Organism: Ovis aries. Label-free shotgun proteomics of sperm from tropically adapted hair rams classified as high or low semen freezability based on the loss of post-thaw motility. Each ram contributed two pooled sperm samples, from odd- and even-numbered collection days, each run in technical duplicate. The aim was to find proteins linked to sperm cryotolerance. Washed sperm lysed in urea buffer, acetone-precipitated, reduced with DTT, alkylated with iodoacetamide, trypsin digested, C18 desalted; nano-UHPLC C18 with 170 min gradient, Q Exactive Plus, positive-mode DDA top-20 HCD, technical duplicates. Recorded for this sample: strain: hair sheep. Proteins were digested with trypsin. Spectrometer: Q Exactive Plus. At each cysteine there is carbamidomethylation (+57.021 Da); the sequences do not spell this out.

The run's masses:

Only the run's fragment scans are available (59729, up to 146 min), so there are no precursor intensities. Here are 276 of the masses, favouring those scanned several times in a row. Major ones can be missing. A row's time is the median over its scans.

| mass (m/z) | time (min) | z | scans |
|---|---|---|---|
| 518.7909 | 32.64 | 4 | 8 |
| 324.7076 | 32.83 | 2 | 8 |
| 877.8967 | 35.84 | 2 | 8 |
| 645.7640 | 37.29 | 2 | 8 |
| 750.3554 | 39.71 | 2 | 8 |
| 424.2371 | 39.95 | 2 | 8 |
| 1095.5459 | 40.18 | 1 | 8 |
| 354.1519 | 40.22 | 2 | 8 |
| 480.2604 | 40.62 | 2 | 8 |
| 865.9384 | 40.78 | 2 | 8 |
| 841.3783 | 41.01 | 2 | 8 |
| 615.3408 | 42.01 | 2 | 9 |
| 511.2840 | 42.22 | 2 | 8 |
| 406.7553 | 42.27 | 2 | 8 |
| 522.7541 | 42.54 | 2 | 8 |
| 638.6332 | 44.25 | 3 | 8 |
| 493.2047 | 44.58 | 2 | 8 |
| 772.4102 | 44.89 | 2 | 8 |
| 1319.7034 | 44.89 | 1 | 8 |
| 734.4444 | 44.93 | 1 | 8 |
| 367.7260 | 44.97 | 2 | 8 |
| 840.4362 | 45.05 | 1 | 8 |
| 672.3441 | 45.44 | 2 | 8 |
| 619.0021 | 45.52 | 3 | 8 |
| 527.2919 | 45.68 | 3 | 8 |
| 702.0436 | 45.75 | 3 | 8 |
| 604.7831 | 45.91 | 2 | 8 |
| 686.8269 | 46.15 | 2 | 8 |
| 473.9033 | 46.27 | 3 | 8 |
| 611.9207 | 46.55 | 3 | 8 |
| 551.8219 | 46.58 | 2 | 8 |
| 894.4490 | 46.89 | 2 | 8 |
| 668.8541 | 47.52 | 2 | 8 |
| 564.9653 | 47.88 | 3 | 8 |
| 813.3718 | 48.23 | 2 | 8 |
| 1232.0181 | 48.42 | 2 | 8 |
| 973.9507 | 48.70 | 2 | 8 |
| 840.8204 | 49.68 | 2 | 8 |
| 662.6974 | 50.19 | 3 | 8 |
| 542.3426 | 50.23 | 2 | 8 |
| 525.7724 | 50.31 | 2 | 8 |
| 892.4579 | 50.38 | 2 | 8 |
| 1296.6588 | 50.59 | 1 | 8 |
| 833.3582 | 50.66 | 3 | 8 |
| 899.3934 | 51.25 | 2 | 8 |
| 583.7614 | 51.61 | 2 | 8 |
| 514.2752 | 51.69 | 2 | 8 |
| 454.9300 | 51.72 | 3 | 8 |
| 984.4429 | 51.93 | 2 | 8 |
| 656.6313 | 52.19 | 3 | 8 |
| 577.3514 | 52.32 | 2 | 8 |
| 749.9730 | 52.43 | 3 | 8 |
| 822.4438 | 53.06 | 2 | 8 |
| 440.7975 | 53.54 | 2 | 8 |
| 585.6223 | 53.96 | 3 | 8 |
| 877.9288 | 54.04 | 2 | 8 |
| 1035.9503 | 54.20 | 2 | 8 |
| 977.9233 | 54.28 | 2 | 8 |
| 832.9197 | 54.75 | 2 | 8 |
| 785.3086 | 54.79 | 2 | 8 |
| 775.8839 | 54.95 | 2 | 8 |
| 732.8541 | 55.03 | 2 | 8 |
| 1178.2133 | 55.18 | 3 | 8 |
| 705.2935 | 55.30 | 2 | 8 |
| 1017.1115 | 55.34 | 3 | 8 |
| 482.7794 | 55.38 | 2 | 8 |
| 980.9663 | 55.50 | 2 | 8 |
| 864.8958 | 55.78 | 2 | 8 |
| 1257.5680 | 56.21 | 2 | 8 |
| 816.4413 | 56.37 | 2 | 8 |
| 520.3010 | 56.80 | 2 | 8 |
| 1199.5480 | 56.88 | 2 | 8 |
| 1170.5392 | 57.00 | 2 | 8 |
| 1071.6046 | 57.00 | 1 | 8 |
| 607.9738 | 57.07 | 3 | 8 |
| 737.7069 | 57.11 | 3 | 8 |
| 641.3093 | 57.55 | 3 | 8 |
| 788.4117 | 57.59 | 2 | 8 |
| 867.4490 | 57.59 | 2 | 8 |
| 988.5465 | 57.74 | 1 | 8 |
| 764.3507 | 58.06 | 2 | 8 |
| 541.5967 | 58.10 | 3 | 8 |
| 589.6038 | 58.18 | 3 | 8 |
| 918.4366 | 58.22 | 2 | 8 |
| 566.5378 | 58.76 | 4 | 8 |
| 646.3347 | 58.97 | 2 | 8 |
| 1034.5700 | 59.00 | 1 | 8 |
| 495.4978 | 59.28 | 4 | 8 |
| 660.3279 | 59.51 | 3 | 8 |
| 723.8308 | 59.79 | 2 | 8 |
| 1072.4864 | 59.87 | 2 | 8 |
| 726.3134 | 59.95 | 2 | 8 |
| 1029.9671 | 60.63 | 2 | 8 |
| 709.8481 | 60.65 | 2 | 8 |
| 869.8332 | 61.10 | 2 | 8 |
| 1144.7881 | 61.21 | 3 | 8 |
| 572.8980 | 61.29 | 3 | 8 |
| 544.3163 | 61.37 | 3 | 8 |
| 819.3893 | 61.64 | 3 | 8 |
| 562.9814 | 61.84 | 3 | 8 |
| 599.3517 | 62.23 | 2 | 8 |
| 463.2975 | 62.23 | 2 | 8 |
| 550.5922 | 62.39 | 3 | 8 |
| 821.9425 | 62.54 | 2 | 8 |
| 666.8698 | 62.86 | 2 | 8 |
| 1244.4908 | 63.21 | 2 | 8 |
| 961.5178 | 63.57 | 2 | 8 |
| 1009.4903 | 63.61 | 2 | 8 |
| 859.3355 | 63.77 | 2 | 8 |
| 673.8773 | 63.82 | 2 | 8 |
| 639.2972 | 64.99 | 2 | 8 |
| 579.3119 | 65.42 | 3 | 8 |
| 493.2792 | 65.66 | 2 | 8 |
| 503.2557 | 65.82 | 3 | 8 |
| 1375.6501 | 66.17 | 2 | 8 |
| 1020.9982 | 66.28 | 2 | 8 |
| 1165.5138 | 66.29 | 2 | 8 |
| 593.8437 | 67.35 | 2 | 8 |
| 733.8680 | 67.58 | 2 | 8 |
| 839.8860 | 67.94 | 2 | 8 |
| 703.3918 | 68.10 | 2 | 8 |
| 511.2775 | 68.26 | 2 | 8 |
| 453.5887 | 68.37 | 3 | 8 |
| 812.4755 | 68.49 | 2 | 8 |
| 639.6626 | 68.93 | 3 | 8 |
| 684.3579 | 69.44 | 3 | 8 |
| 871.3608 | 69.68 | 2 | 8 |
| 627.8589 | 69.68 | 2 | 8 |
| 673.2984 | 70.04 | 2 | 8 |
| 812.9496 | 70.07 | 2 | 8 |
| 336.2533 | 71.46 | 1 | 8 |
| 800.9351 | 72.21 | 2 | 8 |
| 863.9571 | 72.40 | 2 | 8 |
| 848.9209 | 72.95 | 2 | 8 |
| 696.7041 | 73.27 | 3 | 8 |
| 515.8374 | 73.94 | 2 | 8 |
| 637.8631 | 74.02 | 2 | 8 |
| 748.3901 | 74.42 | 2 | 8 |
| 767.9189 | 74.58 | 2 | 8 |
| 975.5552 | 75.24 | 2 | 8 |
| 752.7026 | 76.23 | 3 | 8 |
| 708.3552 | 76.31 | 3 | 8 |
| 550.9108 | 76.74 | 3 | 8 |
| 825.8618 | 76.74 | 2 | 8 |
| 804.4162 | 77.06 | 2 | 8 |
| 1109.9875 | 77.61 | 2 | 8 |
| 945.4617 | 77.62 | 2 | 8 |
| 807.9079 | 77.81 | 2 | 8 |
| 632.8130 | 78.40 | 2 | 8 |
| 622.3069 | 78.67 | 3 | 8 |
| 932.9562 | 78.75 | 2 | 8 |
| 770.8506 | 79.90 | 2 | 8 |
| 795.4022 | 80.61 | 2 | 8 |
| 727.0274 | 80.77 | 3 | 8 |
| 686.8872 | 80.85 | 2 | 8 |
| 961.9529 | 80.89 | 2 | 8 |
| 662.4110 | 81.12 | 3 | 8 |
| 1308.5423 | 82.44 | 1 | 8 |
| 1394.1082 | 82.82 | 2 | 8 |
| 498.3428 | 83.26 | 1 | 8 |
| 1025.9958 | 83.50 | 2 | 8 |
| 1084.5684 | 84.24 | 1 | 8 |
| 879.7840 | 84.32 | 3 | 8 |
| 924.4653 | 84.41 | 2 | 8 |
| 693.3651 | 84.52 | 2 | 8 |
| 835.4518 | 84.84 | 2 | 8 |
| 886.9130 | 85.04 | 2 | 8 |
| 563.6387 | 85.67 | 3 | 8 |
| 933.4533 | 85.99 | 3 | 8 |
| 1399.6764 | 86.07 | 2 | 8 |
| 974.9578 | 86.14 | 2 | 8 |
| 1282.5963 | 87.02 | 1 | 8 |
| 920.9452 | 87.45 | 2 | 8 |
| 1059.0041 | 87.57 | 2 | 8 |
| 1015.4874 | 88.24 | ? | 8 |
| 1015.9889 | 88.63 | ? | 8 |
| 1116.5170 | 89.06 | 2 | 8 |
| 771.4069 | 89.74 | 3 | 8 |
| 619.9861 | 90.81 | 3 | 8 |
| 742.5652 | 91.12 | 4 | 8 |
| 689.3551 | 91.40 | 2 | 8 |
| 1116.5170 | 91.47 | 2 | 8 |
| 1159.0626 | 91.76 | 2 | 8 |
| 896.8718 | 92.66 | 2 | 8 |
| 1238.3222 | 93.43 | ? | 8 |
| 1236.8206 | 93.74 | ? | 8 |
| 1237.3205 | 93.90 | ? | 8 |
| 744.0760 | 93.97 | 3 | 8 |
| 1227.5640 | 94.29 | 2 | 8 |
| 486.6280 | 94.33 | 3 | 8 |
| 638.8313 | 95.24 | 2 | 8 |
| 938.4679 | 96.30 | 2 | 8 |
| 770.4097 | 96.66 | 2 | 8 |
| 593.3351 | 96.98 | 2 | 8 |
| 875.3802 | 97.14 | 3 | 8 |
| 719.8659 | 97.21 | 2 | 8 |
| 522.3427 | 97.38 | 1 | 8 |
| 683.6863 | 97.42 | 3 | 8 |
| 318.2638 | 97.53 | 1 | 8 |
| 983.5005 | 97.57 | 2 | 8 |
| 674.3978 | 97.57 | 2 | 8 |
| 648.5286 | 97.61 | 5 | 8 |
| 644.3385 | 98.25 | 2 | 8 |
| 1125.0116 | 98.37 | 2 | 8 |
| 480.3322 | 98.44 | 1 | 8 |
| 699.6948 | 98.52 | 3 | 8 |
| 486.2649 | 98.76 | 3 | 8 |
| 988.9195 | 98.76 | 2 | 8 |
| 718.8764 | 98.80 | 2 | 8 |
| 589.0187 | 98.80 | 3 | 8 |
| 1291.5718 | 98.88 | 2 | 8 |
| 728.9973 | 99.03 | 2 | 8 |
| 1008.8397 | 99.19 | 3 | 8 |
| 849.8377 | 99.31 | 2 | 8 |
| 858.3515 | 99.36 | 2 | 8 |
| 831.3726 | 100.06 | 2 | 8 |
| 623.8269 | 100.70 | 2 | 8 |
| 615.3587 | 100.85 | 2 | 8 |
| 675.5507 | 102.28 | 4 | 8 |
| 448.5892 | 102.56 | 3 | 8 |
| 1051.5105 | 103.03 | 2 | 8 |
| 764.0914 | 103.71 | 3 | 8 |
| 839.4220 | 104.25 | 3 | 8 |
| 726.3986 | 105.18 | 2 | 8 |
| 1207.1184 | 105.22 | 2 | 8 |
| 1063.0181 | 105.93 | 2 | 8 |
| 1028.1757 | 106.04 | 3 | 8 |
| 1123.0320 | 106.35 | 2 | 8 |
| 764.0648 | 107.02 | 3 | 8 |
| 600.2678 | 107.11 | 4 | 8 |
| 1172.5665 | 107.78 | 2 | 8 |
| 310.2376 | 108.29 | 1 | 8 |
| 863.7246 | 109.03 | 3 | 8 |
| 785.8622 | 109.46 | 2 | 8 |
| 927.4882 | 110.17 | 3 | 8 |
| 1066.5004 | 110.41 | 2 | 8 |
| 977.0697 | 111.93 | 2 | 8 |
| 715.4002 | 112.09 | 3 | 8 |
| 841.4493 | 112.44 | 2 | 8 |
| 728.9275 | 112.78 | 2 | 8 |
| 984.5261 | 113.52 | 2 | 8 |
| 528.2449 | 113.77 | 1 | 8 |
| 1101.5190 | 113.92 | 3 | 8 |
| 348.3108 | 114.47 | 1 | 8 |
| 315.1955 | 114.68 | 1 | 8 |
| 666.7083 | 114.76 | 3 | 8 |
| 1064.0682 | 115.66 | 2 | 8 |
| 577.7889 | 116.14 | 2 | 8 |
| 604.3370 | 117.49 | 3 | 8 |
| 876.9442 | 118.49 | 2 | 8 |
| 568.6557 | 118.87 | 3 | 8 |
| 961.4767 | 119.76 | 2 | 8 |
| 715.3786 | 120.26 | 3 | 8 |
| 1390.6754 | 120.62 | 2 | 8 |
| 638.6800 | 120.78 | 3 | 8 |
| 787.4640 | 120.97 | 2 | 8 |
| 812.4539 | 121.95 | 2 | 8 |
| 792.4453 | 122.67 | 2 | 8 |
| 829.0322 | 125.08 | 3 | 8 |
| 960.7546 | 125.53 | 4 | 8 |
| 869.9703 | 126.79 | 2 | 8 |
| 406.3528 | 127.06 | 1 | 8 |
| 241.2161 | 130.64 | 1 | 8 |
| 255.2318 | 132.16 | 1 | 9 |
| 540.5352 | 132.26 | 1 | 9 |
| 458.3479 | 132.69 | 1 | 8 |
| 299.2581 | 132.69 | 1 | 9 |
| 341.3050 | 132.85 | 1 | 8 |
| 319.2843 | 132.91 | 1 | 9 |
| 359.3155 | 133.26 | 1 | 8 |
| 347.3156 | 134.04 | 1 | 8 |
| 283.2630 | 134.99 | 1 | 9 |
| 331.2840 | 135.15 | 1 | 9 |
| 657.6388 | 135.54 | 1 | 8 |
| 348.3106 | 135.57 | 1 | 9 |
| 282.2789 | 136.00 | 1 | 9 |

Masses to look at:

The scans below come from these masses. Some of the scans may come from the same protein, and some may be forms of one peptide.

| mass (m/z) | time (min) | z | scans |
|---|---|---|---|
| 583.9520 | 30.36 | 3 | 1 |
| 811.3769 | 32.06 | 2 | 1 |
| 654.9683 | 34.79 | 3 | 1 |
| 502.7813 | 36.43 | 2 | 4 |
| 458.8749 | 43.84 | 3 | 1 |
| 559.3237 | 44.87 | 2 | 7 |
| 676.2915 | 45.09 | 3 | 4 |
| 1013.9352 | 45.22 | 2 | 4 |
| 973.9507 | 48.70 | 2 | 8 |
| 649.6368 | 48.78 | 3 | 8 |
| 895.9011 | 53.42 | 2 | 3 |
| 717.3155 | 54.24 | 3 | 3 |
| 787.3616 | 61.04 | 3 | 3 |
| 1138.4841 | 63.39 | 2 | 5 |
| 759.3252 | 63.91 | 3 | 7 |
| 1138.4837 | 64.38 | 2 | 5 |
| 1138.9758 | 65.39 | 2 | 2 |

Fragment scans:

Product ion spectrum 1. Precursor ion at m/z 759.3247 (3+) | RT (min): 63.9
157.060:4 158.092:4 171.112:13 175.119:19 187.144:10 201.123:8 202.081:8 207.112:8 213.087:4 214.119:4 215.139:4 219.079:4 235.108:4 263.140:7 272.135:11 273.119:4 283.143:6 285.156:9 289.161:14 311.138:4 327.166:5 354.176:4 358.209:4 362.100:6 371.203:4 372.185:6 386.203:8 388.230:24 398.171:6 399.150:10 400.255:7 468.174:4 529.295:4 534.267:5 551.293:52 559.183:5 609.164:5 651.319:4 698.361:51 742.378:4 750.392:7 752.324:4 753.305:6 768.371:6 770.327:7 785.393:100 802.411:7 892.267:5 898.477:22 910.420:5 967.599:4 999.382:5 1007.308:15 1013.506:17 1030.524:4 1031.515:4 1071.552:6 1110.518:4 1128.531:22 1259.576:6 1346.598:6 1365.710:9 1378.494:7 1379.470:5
Fragment assignments: 175.119 y(1); 289.161 y(2); 388.230 y(3); 551.293 y(4); 698.361 y(5); 785.393 y(6); 898.477 y(7); 1013.506 y(8); 1128.531 y(9); 1259.576 y(10); 1346.598 y(11); 171.112 b(2); 285.156 b(3); 372.185 b(4); 770.327 b(8); 1378.494 b(13); 158.092 y(1)-NH3; 272.135 y(2)-NH3; 371.203 y(3)-NH3; 534.267 y(4)-NH3; 768.371 y(6)-NH3; 1110.518 y(9)-H2O; 354.176 b(4)-H2O; 752.324 b(8)-H2O; 753.305 b(8)-NH3; 999.382 b(10)-H2O; 201.123 int. LS; 202.081 int. NS; 207.112 int. SF-CO; 213.087 int. PD; 214.119 int. VN; 219.079 int. SM; 235.108 int. SF; 263.140 int. YV; 283.143 int. FY-CO; 311.138 int. FY; 362.100 int. MDD; 398.171 int. SFY; 399.150 int. PDGE; 559.183 int. PDGEC
Best hit: AVNSPDGECSMDDLSFYVNR [confident, 99%]
From: Uncharacterized protein (JEQ12_019975, A0A6P3TAY9)

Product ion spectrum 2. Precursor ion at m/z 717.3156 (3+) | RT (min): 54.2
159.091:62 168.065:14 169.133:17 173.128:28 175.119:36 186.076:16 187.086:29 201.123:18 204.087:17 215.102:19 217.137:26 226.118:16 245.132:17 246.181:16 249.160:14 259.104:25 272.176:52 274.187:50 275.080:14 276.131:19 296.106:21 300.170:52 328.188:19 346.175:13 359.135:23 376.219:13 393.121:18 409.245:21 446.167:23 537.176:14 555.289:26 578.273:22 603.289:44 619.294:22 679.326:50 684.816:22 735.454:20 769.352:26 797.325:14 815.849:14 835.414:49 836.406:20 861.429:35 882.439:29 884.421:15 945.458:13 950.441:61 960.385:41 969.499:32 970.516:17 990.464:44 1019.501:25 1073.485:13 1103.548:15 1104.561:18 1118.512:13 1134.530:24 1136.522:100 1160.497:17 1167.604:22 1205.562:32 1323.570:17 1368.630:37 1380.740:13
Fragment assignments: 246.181 y(2); 409.245 y(3); 769.352 y(6); 882.439 y(7); 1019.501 y(8); 1134.530 y(9); 1205.562 y(10); 603.289 y(10)(2+); 1368.630 y(11); 684.816 y(11)(2+); 259.104 b(3)
Best hit: SGNCYSIYADHLNMDYVK [confident, 99%]
From: Uncharacterized protein (JEQ12_019975, A0A6P3TAY9)

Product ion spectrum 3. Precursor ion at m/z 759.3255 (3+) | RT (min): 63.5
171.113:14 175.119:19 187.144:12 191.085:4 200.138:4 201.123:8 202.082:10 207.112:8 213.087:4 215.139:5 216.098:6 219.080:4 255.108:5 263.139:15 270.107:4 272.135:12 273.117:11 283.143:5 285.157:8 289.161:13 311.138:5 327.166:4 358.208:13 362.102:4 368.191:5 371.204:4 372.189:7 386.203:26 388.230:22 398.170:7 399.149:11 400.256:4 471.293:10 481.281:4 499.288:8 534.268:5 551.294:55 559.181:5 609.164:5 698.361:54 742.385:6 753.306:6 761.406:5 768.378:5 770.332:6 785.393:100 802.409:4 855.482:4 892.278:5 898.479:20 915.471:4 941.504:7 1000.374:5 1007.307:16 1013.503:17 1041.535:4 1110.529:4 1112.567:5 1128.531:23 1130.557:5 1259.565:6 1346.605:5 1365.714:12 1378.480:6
The same precursor as scan 1 and at about the same time. Shared peaks include scan 1's y(4), y(5), y(6), y(7), y(8), y(9), y(10) and y(11).
Fragment assignments: 175.119 y(1); 289.161 y(2); 388.230 y(3); 551.294 y(4); 698.361 y(5); 785.393 y(6); 898.479 y(7); 1013.503 y(8); 1128.531 y(9); 1259.565 y(10); 1346.605 y(11); 171.113 b(2); 285.157 b(3); 372.189 b(4); 770.332 b(8); 1378.480 b(13); 272.135 y(2)-NH3; 371.204 y(3)-NH3; 534.268 y(4)-NH3; 1110.529 y(9)-H2O; 753.306 b(8)-NH3; 1000.374 b(10)-NH3; 191.085 int. SM-CO; 201.123 int. LS; 202.082 int. NS; 213.087 int. PD; 219.080 int. SM; 263.139 int. YV; 270.107 int. PDG; 283.143 int. FY-CO; 311.138 int. FY; 362.102 int. MDD; 398.170 int. SFY; 399.149 int. PDGE; 559.181 int. PDGEC
Best hit: AVNSPDGECSMDDLSFYVNR [confident, 99%]
From: Uncharacterized protein (JEQ12_019975, A0A6P3TAY9)

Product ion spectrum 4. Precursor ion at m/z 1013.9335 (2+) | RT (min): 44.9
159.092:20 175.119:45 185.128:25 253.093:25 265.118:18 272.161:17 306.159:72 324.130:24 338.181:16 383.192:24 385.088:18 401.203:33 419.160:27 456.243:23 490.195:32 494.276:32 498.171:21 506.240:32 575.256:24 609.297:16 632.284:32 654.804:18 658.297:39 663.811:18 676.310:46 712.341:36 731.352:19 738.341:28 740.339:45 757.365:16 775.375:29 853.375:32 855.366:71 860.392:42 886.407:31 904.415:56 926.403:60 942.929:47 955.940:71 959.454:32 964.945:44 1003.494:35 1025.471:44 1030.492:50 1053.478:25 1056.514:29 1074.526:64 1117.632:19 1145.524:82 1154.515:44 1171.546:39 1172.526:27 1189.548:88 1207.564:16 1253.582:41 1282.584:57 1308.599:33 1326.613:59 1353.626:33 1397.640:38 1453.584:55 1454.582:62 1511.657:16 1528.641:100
Fragment assignments: 175.119 y(1); 306.159 y(2); 506.240 y(4); 185.128 b(2); 272.161 b(3); 401.203 b(4); 740.339 b(7); 855.366 b(8); 926.403 b(9); 1025.471 b(10); 1154.515 b(11); 1253.582 b(12); 575.256 y(5)-H3PO4; 676.310 y(6)-H3PO4; 775.375 y(7)-H3PO4; 904.415 y(8)-H3PO4; 1003.494 y(9)-H3PO4; 1074.526 y(10)-H3PO4; 1189.548 y(11)-H3PO4; 1326.613 y(12)-H3PO4; 663.811 y(12)-H3PO4(2+); 1397.640 y(13)-H3PO4; 383.192 b(4)-H2O; 712.341 a(7); 964.945 precursor-H3PO4(2+); 253.093 int. HD; 324.130 int. AHD; 419.160 int. ASEM
Best hit: IASEMAHDAVEVTS[Phospho]AEMR [confident, 98%]
From: Uncharacterized protein (JEQ12_019975, A0A6P3TAY9)

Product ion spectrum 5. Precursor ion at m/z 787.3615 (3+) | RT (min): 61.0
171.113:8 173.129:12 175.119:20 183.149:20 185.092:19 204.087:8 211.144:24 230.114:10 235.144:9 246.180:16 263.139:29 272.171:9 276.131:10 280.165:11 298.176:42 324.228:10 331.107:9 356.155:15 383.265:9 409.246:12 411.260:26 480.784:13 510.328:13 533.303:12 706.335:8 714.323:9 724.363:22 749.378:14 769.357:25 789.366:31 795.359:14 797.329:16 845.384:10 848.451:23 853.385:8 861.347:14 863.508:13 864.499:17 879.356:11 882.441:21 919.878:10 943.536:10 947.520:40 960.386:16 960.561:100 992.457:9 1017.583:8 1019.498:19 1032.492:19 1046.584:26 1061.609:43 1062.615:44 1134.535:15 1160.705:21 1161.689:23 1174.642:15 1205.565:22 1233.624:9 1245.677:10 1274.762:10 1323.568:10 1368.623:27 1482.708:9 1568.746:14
Relative to scan 2, the neutral mass is about 210.14 Da heavier. The peaks in common include scan 2's y(2), y(3), y(6), y(7), y(8), y(9), y(10) and y(11).
Fragment assignments: 246.180 y(2); 409.246 y(3); 769.357 y(6); 882.441 y(7); 1019.498 y(8); 1134.535 y(9); 1205.565 y(10); 1368.623 y(11); 1568.746 y(13); 211.144 b(2); 298.176 b(3); 992.457 b(9); 853.385 b(15)(2+); 280.165 b(3)-H2O; 1323.568 b(12)-H2O; 183.149 a(2); 356.155 int. PSGN
Best hit: LPSGNCYSIYADHLNMDYVK [confident, 99%]
From: Uncharacterized protein (JEQ12_019975, A0A6P3TAY9)
Another precursor seems to contribute: SPLLVTPPGPLPQVR (2+, m/z 785.97): 175.119 y(1); 185.092 b(2); 411.260 b(4); 510.328 b(5); 863.508 y(8); 960.561 y(9); 1061.609 y(10)

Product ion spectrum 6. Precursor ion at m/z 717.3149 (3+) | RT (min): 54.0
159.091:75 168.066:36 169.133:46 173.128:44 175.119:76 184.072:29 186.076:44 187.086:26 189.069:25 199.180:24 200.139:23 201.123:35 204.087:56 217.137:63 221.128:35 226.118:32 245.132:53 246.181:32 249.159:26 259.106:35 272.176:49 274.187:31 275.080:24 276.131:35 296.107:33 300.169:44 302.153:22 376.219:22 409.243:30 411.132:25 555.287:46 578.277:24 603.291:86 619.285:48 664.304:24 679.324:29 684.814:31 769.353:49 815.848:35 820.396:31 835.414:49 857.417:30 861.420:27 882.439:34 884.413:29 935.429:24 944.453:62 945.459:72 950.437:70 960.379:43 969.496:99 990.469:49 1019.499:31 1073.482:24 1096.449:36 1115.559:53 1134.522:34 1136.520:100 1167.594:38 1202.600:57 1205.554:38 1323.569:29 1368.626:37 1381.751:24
The same precursor as scan 2 and at about the same time. The peaks in common include that scan's y(6), y(7), y(8), y(9), y(10), y(10)(2+), y(11) and y(11)(2+).
Fragment assignments: 246.181 y(2); 409.243 y(3); 769.353 y(6); 882.439 y(7); 1019.499 y(8); 1134.522 y(9); 1205.554 y(10); 603.291 y(10)(2+); 1368.626 y(11); 684.814 y(11)(2+); 259.106 b(3)
Best hit: SGNCYSIYADHLNMDYVK [confident, 99%]
From: Uncharacterized protein (JEQ12_019975, A0A6P3TAY9)

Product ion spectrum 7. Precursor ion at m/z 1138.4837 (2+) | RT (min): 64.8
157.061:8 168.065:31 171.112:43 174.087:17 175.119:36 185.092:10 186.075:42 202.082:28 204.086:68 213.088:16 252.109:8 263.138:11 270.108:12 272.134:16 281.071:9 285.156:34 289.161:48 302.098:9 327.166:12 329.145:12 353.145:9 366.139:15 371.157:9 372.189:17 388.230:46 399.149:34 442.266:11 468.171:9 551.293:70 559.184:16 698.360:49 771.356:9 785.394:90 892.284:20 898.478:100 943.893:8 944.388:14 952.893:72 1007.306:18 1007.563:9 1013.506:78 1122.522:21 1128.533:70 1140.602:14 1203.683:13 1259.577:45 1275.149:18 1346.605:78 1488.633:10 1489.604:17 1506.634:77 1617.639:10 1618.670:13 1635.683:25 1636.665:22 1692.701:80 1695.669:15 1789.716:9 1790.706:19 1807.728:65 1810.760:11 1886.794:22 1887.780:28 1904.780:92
The same neutral mass as scan 1, at another charge. The peaks in common include scan 1's y(4), y(5), y(6), y(7), y(8), y(9), y(10) and y(11).
Fragment assignments: 175.119 y(1); 289.161 y(2); 388.230 y(3); 551.293 y(4); 698.360 y(5); 785.394 y(6); 898.478 y(7); 1013.506 y(8); 1128.533 y(9); 1259.577 y(10); 1346.605 y(11); 1506.634 y(12); 1635.683 y(13); 1692.701 y(14); 1807.728 y(15); 1904.780 y(16); 952.893 y(16)(2+); 171.112 b(2); 285.156 b(3); 372.189 b(4); 272.134 y(2)-NH3; 1488.633 y(12)-H2O; 1489.604 y(12)-NH3; 1789.716 y(15)-H2O; 1790.706 y(15)-NH3; 943.893 y(16)-H2O(2+); 944.388 y(16)-NH3(2+); 174.087 int. NS-CO; 185.092 int. SP; 202.082 int. NS; 213.088 int. PD; 263.138 int. YV; 270.108 int. PDG; 302.098 int. DGE; 399.149 int. PDGE; 559.184 int. PDGEC
Best hit: AVNSPDGECSMDDLSFYVNR [confident, 99%]
From: Uncharacterized protein (JEQ12_019975, A0A6P3TAY9)

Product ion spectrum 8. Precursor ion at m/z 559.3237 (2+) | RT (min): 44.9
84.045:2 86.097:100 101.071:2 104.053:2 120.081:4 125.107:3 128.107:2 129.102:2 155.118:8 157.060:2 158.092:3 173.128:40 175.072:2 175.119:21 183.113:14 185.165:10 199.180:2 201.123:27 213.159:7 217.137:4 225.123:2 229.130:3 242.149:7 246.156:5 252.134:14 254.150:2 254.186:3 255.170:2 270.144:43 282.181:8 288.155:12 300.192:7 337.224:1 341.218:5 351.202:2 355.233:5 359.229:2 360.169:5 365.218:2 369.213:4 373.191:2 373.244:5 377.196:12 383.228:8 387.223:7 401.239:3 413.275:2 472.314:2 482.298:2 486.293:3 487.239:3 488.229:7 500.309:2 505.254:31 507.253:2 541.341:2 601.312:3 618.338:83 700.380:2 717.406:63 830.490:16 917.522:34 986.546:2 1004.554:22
Fragment assignments: 175.119 y(1); 246.156 y(2); 377.196 y(3); 505.254 y(4); 618.338 y(5); 717.406 y(6); 830.490 y(7); 917.522 y(8); 1004.554 y(9); 201.123 b(2); 288.155 b(3); 401.239 b(4); 500.309 b(5); 158.092 y(1)-NH3; 229.130 y(2)-NH3; 360.169 y(3)-NH3; 488.229 y(4)-NH3; 601.312 y(5)-NH3; 700.380 y(6)-NH3; 986.546 y(9)-H2O; 183.113 b(2)-H2O; 270.144 b(3)-H2O; 383.228 b(4)-H2O; 482.298 b(5)-H2O; 173.128 a(2); 373.244 a(4); 472.314 a(5); 157.060 int. SS-H2O; 175.072 int. SS; 185.165 int. LV-CO; 213.159 int. LV; 242.149 int. IQ; 282.181 int. SLV-H2O; 300.192 int. SLV; 341.218 int. VIQ; 373.191 int. IQM; 387.223 int. SSLV; 413.275 int. SLVI; 84.045 immonium Q-NH3; 86.097 immonium L/I; 101.071 immonium Q; 104.053 immonium M
Best hit: LSSLVIQMAR [confident, 99%]
From: Uncharacterized protein (JEQ12_019975, A0A6P3TAY9)

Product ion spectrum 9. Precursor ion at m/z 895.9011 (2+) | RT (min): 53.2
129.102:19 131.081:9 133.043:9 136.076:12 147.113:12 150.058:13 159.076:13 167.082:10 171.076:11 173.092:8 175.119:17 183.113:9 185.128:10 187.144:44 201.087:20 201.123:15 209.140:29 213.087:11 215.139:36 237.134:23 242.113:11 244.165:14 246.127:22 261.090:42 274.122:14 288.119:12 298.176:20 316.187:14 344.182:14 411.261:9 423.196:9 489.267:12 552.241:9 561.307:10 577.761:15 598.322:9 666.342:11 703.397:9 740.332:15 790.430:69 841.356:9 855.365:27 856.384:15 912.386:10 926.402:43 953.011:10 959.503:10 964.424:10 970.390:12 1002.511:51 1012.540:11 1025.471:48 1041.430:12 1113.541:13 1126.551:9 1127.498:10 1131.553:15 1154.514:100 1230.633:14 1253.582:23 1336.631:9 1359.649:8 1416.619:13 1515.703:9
Against scan 4, this peptide measures about 236.06 Da lighter. The peaks in common include scan 4's b(2), b(7), b(8), b(9), b(10), b(11) and b(12).
Fragment assignments: 150.058 y(1); 185.128 b(2); 740.332 b(7); 855.365 b(8); 926.402 b(9); 1025.471 b(10); 1154.514 b(11); 577.761 b(11)(2+); 1253.582 b(12); 261.090 y(2)-H2O; 1336.631 b(13)-H2O; 244.165 a(3); 288.119 int. ASE; 423.196 int. HDAV
Best hit: IASEMAHDAVEVTSAEM [confident, 99%]
From: Uncharacterized protein (JEQ12_019975, A0A6P3TAY9)

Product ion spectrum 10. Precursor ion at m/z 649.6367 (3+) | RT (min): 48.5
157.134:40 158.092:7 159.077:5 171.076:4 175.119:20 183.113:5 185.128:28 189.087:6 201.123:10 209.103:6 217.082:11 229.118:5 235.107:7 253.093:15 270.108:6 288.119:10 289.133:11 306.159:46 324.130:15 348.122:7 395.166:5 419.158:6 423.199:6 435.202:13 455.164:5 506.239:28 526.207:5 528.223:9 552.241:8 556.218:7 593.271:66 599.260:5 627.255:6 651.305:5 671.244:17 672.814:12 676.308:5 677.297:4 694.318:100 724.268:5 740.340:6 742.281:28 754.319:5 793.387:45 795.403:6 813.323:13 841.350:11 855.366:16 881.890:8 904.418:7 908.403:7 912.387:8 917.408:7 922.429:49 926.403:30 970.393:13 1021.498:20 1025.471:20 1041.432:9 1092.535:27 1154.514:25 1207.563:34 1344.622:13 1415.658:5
Against scan 4, this peptide measures about 79.96 Da lighter. Recurring here: that scan's b(7), b(8), b(9), b(10), b(11), y(1), y(2) and y(4).
Fragment assignments: 175.119 y(1); 306.159 y(2); 435.202 y(3); 506.239 y(4); 593.271 y(5); 694.318 y(6); 793.387 y(7); 922.429 y(8); 1021.498 y(9); 1092.535 y(10); 1207.563 y(11); 1344.622 y(12); 672.814 y(12)(2+); 1415.658 y(13); 881.890 y(16)(2+); 917.408 y(17)(2+); 185.128 b(2); 740.340 b(7); 855.366 b(8); 926.403 b(9); 1025.471 b(10); 1154.514 b(11); 158.092 y(1)-NH3; 289.133 y(2)-NH3; 676.308 y(6)-H2O; 677.297 y(6)-NH3; 904.418 y(8)-H2O; 157.134 a(2); 159.077 int. AS; 171.076 int. TS-H2O; 183.113 int. VT-H2O; 189.087 int. TS; 201.123 int. VT; 209.103 int. AH; 217.082 int. SE; 229.118 int. VE; 253.093 int. HD; 270.108 int. ASE-H2O; 288.119 int. ASE; 324.130 int. AHD; 348.122 int. SEM; 395.166 int. AHDA; 419.158 int. ASEM; 423.199 int. HDAV
Best hit: IASEMAHDAVEVTSAEMR [confident, 99%]
From: Uncharacterized protein (JEQ12_019975, A0A6P3TAY9)

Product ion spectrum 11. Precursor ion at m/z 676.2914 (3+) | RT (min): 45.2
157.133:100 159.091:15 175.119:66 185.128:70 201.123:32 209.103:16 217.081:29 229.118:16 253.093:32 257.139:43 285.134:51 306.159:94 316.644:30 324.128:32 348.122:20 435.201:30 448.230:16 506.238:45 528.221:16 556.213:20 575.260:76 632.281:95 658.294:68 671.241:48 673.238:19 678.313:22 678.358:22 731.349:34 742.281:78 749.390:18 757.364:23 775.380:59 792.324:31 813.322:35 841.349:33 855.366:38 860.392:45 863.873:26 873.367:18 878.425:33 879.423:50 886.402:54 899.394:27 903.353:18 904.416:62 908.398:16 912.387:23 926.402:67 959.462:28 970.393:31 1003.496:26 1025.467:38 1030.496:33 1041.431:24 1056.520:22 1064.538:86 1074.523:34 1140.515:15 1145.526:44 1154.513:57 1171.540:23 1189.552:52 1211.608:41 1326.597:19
The same neutral mass as scan 4, in a different charge state and at about the same time. Recurring here: scan 4's b(2), b(8), b(9), b(10), b(11), y(1), y(2) and y(4).
Fragment assignments: 175.119 y(1); 306.159 y(2); 435.201 y(3); 506.238 y(4); 673.238 y(5); 185.128 b(2); 855.366 b(8); 926.402 b(9); 1025.467 b(10); 1154.513 b(11); 575.260 y(5)-H3PO4; 775.380 y(7)-H3PO4; 904.416 y(8)-H3PO4; 1074.523 y(10)-H3PO4; 1189.552 y(11)-H3PO4; 1326.597 y(12)-H3PO4; 908.398 b(9)-H2O; 157.133 a(2); 201.123 int. VT; 209.103 int. AH; 217.081 int. SE; 229.118 int. VE; 253.093 int. HD; 324.128 int. AHD; 348.122 int. SEM
Best hit: IASEMAHDAVEVTS[Phospho]AEMR [confident, 98%]
From: Uncharacterized protein (JEQ12_019975, A0A6P3TAY9)

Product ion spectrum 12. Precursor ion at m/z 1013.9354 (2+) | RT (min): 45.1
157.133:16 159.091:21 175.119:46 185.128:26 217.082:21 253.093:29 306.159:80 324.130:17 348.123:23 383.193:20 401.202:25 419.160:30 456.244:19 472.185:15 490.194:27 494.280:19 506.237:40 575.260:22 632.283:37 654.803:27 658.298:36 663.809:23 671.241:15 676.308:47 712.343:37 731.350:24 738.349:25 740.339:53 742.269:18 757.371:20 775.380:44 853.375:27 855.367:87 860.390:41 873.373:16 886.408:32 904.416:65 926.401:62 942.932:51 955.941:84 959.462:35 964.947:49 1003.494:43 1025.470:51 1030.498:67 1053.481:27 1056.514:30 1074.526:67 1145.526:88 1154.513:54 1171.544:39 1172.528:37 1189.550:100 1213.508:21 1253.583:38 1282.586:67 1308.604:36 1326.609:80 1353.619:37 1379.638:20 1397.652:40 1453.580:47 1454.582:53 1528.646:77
The same precursor as scan 4 and at about the same time. The peaks in common include scan 4's b(8), b(9), b(10), b(11), b(12), y(1), y(2) and y(4).
Fragment assignments: 175.119 y(1); 306.159 y(2); 506.237 y(4); 185.128 b(2); 401.202 b(4); 740.339 b(7); 855.367 b(8); 926.401 b(9); 1025.470 b(10); 1154.513 b(11); 1253.583 b(12); 575.260 y(5)-H3PO4; 676.308 y(6)-H3PO4; 775.380 y(7)-H3PO4; 904.416 y(8)-H3PO4; 1003.494 y(9)-H3PO4; 1074.526 y(10)-H3PO4; 1189.550 y(11)-H3PO4; 1326.609 y(12)-H3PO4; 663.809 y(12)-H3PO4(2+); 1397.652 y(13)-H3PO4; 383.193 b(4)-H2O; 157.133 a(2); 712.343 a(7); 964.947 precursor-H3PO4(2+); 217.082 int. SE; 253.093 int. HD; 324.130 int. AHD; 348.123 int. SEM; 419.160 int. ASEM
Best hit: IASEMAHDAVEVTS[Phospho]AEMR [confident, 98%]
From: Uncharacterized protein (JEQ12_019975, A0A6P3TAY9)

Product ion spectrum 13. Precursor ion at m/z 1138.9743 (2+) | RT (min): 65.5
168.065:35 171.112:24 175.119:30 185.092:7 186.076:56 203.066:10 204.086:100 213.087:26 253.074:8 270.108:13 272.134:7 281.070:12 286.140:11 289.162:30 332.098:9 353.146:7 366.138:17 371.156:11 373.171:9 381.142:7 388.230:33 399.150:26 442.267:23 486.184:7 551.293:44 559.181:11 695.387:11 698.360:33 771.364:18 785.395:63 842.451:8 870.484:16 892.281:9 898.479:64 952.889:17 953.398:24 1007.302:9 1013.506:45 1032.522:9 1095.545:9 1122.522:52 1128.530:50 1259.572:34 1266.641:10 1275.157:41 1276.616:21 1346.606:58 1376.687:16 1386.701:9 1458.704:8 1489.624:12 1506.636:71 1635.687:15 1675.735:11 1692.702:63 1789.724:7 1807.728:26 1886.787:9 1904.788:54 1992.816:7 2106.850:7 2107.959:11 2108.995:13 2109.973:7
Compared with scan 3, the neutral mass is about 0.98 Da heavier. Shared peaks include that scan's y(4), y(5), y(6), y(7), y(8), y(9), y(10) and y(11). Shifted by that mass: that scan's b(3) to 286.140, b(4) to 373.171.
Fragment assignments: 175.119 y(1); 289.162 y(2); 388.230 y(3); 551.293 y(4); 698.360 y(5); 785.395 y(6); 898.479 y(7); 1013.506 y(8); 1128.530 y(9); 1259.572 y(10); 1346.606 y(11); 1506.636 y(12); 1635.687 y(13); 1692.702 y(14); 1807.728 y(15); 1904.788 y(16); 952.889 y(16)(2+); 2106.850 y(18); 171.112 b(2); 286.140 b(3); 373.171 b(4); 272.134 y(2)-NH3; 1789.724 y(15)-H2O; 185.092 int. SP; 203.066 int. N[Deamidated]S; 213.087 int. PD; 270.108 int. PDG; 399.150 int. PDGE; 559.181 int. PDGEC; 953.398 y(16)(2+) isotope
Best hit: AVN[Deamidated]SPDGECSMDDLSFYVNR [confident, 99%]
From: Uncharacterized protein (JEQ12_019975, A0A6P3TAY9)

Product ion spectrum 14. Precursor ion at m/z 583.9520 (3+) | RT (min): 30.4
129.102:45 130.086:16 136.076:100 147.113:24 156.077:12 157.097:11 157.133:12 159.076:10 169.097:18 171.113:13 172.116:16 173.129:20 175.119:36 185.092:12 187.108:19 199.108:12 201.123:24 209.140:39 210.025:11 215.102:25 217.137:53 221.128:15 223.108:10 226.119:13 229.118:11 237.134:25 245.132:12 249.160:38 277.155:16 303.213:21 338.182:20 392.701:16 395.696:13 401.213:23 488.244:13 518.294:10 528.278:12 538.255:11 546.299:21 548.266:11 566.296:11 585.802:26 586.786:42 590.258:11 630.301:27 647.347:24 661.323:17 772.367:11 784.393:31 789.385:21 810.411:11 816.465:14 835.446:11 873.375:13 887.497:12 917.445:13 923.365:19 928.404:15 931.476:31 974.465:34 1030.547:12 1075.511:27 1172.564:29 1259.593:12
Fragment assignments: 147.113 y(1); 303.213 y(2); 546.299 y(4); 661.323 y(5); 789.385 y(6); 917.445 y(7); 974.465 y(8); 1075.511 y(9); 538.255 y(9)(2+); 1172.564 y(10); 586.786 y(10)(2+); 1259.593 y(11); 630.301 y(11)(2+); 215.102 b(2); 129.102 y(1)-H2O; 130.086 y(1)-NH3; 401.213 y(3)-NH3; 187.108 a(2); 136.076 immonium Y
Best hit: VDLYSPTGQQDQDRK [confident, 99%]
From: Uncharacterized protein (JEQ12_019975, A0A6P3TAY9)

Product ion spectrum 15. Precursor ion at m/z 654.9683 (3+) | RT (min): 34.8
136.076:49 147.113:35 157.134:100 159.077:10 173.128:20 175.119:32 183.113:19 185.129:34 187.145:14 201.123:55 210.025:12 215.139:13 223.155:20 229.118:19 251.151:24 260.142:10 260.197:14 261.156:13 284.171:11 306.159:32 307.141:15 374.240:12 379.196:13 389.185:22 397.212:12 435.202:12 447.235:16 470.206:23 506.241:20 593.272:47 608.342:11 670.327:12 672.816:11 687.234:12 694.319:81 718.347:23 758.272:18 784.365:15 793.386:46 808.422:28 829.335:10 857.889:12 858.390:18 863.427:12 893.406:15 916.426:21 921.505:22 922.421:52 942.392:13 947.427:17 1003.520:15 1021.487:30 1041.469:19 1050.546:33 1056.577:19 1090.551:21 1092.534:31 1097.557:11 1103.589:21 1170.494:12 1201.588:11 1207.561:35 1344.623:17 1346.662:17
Relative to scan 10, this peptide measures about 15.99 Da heavier. The peaks in common include that scan's y(6), y(7), y(8), y(9), y(10), y(11), y(12) and y(12)(2+). Moved by the same mass: scan 10's b(9) to 942.392, b(10) to 1041.469.
Fragment assignments: 175.119 y(1); 306.159 y(2); 435.202 y(3); 506.241 y(4); 593.272 y(5); 694.319 y(6); 793.386 y(7); 922.421 y(8); 1021.487 y(9); 1092.534 y(10); 1207.561 y(11); 1344.623 y(12); 672.816 y(12)(2+); 185.129 b(2); 942.392 b(9); 1041.469 b(10); 157.134 a(2); 159.077 int. AS; 173.128 int. VT-CO; 183.113 int. VT-H2O; 201.123 int. VT; 229.118 int. VE
Best hit: IASEM[Oxidation]AHDAVEVTSAEMR [confident, 99%]
From: Uncharacterized protein (JEQ12_019975, A0A6P3TAY9)
Another precursor seems to contribute: AIGSASEGAQSSLQEVYHK (3+, m/z 654.66): 147.113 y(1); 284.171 y(2); 447.235 y(3); 1003.520 y(8); 1090.551 y(9); 1346.662 y(12)

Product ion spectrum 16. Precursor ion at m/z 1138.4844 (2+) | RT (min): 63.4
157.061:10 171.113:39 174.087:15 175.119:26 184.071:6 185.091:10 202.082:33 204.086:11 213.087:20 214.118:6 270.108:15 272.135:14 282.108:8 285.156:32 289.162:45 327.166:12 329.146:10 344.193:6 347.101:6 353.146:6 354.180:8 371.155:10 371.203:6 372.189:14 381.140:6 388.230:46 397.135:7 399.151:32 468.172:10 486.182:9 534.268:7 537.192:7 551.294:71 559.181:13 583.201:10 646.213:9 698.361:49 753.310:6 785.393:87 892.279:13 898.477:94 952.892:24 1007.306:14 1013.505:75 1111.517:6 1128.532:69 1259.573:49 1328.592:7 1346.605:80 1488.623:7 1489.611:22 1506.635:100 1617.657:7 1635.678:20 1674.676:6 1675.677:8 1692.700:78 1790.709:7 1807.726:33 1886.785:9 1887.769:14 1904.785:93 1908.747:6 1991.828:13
Same neutral mass as scan 3, at another charge and at about the same time. The peaks in common include that scan's y(4), y(5), y(6), y(7), y(8), y(9), y(10) and y(11).
Fragment assignments: 175.119 y(1); 289.162 y(2); 388.230 y(3); 551.294 y(4); 698.361 y(5); 785.393 y(6); 898.477 y(7); 1013.505 y(8); 1128.532 y(9); 1259.573 y(10); 1346.605 y(11); 1506.635 y(12); 1635.678 y(13); 1692.700 y(14); 1807.726 y(15); 1904.785 y(16); 952.892 y(16)(2+); 171.113 b(2); 285.156 b(3); 372.189 b(4); 272.135 y(2)-NH3; 371.203 y(3)-NH3; 534.268 y(4)-NH3; 1328.592 y(11)-H2O; 1488.623 y(12)-H2O; 1489.611 y(12)-NH3; 1617.657 y(13)-H2O; 1674.676 y(14)-H2O; 1675.677 y(14)-NH3; 1790.709 y(15)-NH3; 354.180 b(4)-H2O; 753.310 b(8)-NH3; 344.193 a(4); 174.087 int. NS-CO; 184.071 int. NS-H2O; 185.091 int. SP; 202.082 int. NS; 213.087 int. PD; 214.118 int. VN; 270.108 int. PDG; 347.101 int. GEC; 399.151 int. PDGE; 559.181 int. PDGEC; 646.213 int. PDGECS
Best hit: AVNSPDGECSMDDLSFYVNR [confident, 99%]
From: Uncharacterized protein (JEQ12_019975, A0A6P3TAY9)

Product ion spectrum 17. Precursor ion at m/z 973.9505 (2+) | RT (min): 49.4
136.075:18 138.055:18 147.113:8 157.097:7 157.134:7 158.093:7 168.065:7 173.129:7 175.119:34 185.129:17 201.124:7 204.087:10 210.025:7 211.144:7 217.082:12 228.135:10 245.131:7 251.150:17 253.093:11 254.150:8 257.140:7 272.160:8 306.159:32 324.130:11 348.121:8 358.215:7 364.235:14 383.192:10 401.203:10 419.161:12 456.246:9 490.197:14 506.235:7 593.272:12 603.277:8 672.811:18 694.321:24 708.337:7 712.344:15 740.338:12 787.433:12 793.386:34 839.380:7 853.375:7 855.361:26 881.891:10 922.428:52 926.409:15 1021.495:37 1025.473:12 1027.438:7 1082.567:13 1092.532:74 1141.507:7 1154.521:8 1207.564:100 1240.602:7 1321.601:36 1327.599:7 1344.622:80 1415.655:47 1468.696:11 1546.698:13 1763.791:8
The same neutral mass as scan 10, in a different charge state. Recurring here: scan 10's y(8), y(9), y(10), y(11), y(12), y(12)(2+), y(13) and y(16)(2+).
Fragment assignments: 175.119 y(1); 306.159 y(2); 506.235 y(4); 593.272 y(5); 694.321 y(6); 793.386 y(7); 922.428 y(8); 1021.495 y(9); 1092.532 y(10); 1207.564 y(11); 1344.622 y(12); 672.811 y(12)(2+); 1415.655 y(13); 708.337 y(13)(2+); 1546.698 y(14); 881.891 y(16)(2+); 185.129 b(2); 272.160 b(3); 401.203 b(4); 603.277 b(6); 740.338 b(7); 855.361 b(8); 926.409 b(9); 1025.473 b(10); 1154.521 b(11); 158.093 y(1)-NH3; 1327.599 y(12)-NH3; 254.150 b(3)-H2O; 383.192 b(4)-H2O; 157.134 a(2); 712.344 a(7); 173.129 int. VT-CO; 201.124 int. VT; 217.082 int. SE; 253.093 int. HD; 324.130 int. AHD; 348.121 int. SEM; 419.161 int. ASEM
Best hit: IASEMAHDAVEVTSAEMR [confident, 99%]
From: Uncharacterized protein (JEQ12_019975, A0A6P3TAY9)

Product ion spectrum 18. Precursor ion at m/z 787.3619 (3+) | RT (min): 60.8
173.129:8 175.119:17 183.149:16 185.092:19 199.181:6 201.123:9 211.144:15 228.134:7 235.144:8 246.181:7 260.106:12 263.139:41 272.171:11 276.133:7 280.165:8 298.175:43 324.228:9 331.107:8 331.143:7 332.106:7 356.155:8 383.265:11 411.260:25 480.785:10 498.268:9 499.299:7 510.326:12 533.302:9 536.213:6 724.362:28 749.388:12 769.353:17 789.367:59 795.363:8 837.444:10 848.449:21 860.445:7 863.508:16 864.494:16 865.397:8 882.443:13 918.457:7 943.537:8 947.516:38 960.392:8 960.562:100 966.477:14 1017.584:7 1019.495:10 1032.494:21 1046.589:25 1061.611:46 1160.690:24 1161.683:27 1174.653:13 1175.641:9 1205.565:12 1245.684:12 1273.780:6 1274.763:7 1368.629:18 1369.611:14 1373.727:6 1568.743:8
Same precursor as scan 5 and at about the same time. The peaks in common include that scan's b(3), y(2), y(6), y(7), y(8), y(10), y(11) and y(13).
Fragment assignments: 246.181 y(2); 769.353 y(6); 882.443 y(7); 1019.495 y(8); 1205.565 y(10); 1368.629 y(11); 1568.743 y(13); 211.144 b(2); 298.175 b(3); 280.165 b(3)-H2O; 183.149 a(2)
Best hit: LPSGNCYSIYADHLNMDYVK [fairly confident, 90%]
From: Uncharacterized protein (JEQ12_019975, A0A6P3TAY9)
Another precursor seems to contribute: SPLLVTPPGPLPQVR (2+, m/z 785.97): 175.119 y(1); 185.092 b(2); 411.260 b(4); 499.299 y(4); 510.326 b(5); 863.508 y(8); 960.562 y(9); 1061.611 y(10)

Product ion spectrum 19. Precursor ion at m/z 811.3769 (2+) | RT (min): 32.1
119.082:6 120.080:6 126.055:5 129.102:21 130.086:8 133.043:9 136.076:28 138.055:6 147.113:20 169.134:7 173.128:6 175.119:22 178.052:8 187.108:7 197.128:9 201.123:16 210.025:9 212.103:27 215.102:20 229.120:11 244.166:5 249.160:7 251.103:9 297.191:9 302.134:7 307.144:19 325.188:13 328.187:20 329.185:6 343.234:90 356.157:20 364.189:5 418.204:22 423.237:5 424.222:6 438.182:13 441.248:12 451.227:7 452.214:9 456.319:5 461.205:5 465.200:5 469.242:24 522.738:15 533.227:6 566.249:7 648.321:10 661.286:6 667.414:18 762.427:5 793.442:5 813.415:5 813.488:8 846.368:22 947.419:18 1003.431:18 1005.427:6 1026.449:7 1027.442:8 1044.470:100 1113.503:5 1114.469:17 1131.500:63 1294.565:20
Against scan 14, the neutral mass is about 128.09 Da lighter. Shared peaks include scan 14's b(2). Moved by the same mass: that scan's y(2) to 175.119 (y(1) here), y(4) to 418.204 (y(3) here), y(5) to 533.227 (y(4) here), y(6) to 661.286 (y(5) here), y(8) to 846.368 (y(7) here).
Fragment assignments: 175.119 y(1); 418.204 y(3); 533.227 y(4); 661.286 y(5); 846.368 y(7); 947.419 y(8); 1044.470 y(9); 522.738 y(9)(2+); 1131.500 y(10); 566.249 y(10)(2+); 1294.565 y(11); 215.102 b(2); 328.187 b(3); 1026.449 y(9)-H2O; 1027.442 y(9)-NH3; 1114.469 y(10)-NH3; 187.108 a(2); 201.123 int. DL-CO; 229.120 int. DL; 251.103 int. YS; 364.189 int. LYS; 136.076 immonium Y
Best hit: VDLYSPTGQQDQDR [confident, 99%]
From: Uncharacterized protein (JEQ12_019975, A0A6P3TAY9)

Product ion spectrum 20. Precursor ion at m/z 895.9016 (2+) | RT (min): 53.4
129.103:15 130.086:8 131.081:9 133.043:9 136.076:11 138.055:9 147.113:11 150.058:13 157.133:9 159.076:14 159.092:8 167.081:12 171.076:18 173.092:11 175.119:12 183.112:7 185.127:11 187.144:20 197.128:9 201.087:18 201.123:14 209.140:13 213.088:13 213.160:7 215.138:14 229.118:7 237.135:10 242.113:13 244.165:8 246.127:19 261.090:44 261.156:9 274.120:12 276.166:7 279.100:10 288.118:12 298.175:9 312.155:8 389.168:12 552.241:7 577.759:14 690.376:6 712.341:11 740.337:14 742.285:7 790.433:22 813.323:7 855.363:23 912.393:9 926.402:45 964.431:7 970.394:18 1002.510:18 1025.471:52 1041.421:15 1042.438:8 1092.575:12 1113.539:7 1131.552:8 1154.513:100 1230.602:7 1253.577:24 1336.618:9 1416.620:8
Same precursor as scan 9 and at about the same time. The peaks in common include scan 9's b(7), b(8), b(9), b(10), b(11), b(11)(2+), b(12) and y(1).
Fragment assignments: 150.058 y(1); 279.100 y(2); 185.127 b(2); 740.337 b(7); 855.363 b(8); 926.402 b(9); 1025.471 b(10); 1154.513 b(11); 577.759 b(11)(2+); 1253.577 b(12); 261.090 y(2)-H2O; 1336.618 b(13)-H2O; 157.133 a(2); 244.165 a(3); 712.341 a(7); 131.081 int. AS-CO; 159.076 int. AS; 173.092 int. AE-CO; 183.112 int. VT-H2O; 201.087 int. AE; 201.123 int. VT; 229.118 int. VE; 288.118 int. ASE; 389.168 int. TSAE
Best hit: IASEMAHDAVEVTSAEM [confident, 99%]
From: Uncharacterized protein (JEQ12_019975, A0A6P3TAY9)

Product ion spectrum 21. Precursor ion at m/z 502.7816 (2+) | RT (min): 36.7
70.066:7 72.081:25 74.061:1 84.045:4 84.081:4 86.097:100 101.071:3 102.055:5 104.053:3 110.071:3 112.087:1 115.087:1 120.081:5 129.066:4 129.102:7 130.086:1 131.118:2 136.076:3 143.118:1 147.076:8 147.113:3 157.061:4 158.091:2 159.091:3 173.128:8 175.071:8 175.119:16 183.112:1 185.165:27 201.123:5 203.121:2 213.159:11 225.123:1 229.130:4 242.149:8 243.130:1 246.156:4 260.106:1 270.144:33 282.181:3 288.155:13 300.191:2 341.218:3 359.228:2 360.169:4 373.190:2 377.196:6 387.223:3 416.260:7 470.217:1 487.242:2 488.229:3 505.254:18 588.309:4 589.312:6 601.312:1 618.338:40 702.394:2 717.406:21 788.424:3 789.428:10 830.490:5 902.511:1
Relative to scan 8, this peptide measures about 113.08 Da lighter. Shared peaks include that scan's y(1), y(2), y(3), y(4), y(5), y(6) and y(7). Moved by the same mass: that scan's b(3) to 175.071 (b(2) here), b(4) to 288.155 (b(3) here), b(5) to 387.223 (b(4) here).
Fragment assignments: 175.119 y(1); 246.156 y(2); 377.196 y(3); 505.254 y(4); 618.338 y(5); 717.406 y(6); 830.490 y(7); 175.071 b(2); 288.155 b(3); 387.223 b(4); 158.091 y(1)-NH3; 229.130 y(2)-NH3; 360.169 y(3)-NH3; 487.242 y(4)-H2O; 488.229 y(4)-NH3; 601.312 y(5)-NH3; 157.061 b(2)-H2O; 270.144 b(3)-H2O; 147.076 a(2); 359.228 a(4); 173.128 int. SL-CO; 183.112 int. SL-H2O; 185.165 int. LV-CO; 201.123 int. SL; 213.159 int. LV; 242.149 int. IQ; 260.106 int. QM; 282.181 int. SLV-H2O; 300.191 int. SLV; 341.218 int. VIQ; 373.190 int. IQM; 72.081 immonium V; 84.045 immonium Q-NH3; 86.097 immonium L/I; 101.071 immonium Q; 104.053 immonium M; 112.087 immonium R-NH3
Best hit: SSLVIQMAR [confident, 99%]
From: Uncharacterized protein (JEQ12_019975, A0A6P3TAY9)

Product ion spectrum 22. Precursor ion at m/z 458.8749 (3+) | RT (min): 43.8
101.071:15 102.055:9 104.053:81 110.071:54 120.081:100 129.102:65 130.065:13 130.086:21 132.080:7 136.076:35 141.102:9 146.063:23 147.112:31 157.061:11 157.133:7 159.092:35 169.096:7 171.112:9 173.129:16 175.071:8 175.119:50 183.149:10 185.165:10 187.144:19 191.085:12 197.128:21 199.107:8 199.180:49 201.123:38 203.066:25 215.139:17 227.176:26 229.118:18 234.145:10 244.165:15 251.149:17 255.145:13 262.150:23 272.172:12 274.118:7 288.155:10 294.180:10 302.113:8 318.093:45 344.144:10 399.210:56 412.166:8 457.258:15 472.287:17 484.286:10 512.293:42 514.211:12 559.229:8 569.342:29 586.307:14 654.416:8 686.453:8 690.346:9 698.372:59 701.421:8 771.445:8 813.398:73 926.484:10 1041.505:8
Fragment assignments: 175.119 y(1); 262.150 y(2); 399.210 y(3); 512.293 y(4); 698.372 y(5); 813.398 y(6); 926.484 y(7); 1041.505 y(8); 191.085 a(2); 318.093 int. SDD; 344.144 int. DDI; 104.053 immonium M; 110.071 immonium H; 159.092 immonium W
Best hit: MSDDIDWLHSR [confident, 99%]
From: Uncharacterized protein (JEQ12_019975, A0A6P3TAY9)

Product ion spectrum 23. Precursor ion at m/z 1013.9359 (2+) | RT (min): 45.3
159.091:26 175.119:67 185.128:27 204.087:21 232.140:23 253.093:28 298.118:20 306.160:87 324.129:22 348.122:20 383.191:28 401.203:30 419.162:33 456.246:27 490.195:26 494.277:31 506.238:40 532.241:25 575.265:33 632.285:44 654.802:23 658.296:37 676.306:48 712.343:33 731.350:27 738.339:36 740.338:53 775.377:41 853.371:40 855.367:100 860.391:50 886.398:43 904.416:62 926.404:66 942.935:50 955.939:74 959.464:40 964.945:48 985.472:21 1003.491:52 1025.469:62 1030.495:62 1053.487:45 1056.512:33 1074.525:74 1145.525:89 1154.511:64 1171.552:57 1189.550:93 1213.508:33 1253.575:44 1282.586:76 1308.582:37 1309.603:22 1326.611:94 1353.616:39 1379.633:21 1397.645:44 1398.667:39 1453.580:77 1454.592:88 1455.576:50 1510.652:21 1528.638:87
The same precursor as scan 12 and at about the same time. Recurring here: scan 12's b(8), b(9), b(10), b(11), b(12), y(1), y(2) and y(4).
Fragment assignments: 175.119 y(1); 306.160 y(2); 506.238 y(4); 185.128 b(2); 401.203 b(4); 532.241 b(5); 740.338 b(7); 855.367 b(8); 926.404 b(9); 1025.469 b(10); 1154.511 b(11); 1253.575 b(12); 575.265 y(5)-H3PO4; 676.306 y(6)-H3PO4; 775.377 y(7)-H3PO4; 904.416 y(8)-H3PO4; 1003.491 y(9)-H3PO4; 1074.525 y(10)-H3PO4; 1189.550 y(11)-H3PO4; 1326.611 y(12)-H3PO4; 1397.645 y(13)-H3PO4; 383.191 b(4)-H2O; 712.343 a(7); 964.945 precursor-H3PO4(2+); 253.093 int. HD; 324.129 int. AHD; 348.122 int. SEM; 419.162 int. ASEM
Best hit: IASEMAHDAVEVTS[Phospho]AEMR [confident, 98%]
From: Uncharacterized protein (JEQ12_019975, A0A6P3TAY9)

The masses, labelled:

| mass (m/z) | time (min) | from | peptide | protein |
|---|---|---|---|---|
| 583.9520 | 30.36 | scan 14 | VDLYSPTGQQDQDRK | Uncharacterized protein (A0A6P3TAY9) |
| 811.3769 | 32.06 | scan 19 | VDLYSPTGQQDQDR | Uncharacterized protein (A0A6P3TAY9) |
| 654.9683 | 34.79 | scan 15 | IASEM[Oxidation]AHDAVEVTSAEMR | Uncharacterized protein (A0A6P3TAY9) |
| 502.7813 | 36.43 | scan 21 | SSLVIQMAR | Uncharacterized protein (A0A6P3TAY9) |
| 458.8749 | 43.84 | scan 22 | MSDDIDWLHSR | Uncharacterized protein (A0A6P3TAY9) |
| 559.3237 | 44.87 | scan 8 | LSSLVIQMAR | Uncharacterized protein (A0A6P3TAY9) |
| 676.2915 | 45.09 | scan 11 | IASEMAHDAVEVTS[Phospho]AEMR | Uncharacterized protein (A0A6P3TAY9) |
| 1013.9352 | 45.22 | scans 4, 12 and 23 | IASEMAHDAVEVTS[Phospho]AEMR | Uncharacterized protein (A0A6P3TAY9) |
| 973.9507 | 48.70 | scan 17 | IASEMAHDAVEVTSAEMR | Uncharacterized protein (A0A6P3TAY9) |
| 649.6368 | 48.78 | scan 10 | IASEMAHDAVEVTSAEMR | Uncharacterized protein (A0A6P3TAY9) |
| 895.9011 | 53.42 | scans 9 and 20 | IASEMAHDAVEVTSAEM | Uncharacterized protein (A0A6P3TAY9) |
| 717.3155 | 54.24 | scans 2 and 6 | SGNCYSIYADHLNMDYVK | Uncharacterized protein (A0A6P3TAY9) |
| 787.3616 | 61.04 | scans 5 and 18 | LPSGNCYSIYADHLNMDYVK | Uncharacterized protein (A0A6P3TAY9) |
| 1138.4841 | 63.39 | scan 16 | AVNSPDGECSMDDLSFYVNR | Uncharacterized protein (A0A6P3TAY9) |
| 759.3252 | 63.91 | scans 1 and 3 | AVNSPDGECSMDDLSFYVNR | Uncharacterized protein (A0A6P3TAY9) |
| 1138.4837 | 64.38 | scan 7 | AVNSPDGECSMDDLSFYVNR | Uncharacterized protein (A0A6P3TAY9) |
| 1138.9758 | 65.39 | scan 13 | AVN[Deamidated]SPDGECSMDDLSFYVNR | Uncharacterized protein (A0A6P3TAY9) |

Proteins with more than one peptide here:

- Scans 1, 2, 3, 4, 5, 6, 7, 8, 9, 10, 11, 12, 13, 14, 15, 16, 17, 18, 19, 20, 21, 22 and 23: 10 peptides of Uncharacterized protein (JEQ12_019975, A0A6P3TAY9). These scans cover residues 13-23, 29-43, 153-172, 207-236 and 273-290 of its 860 residues.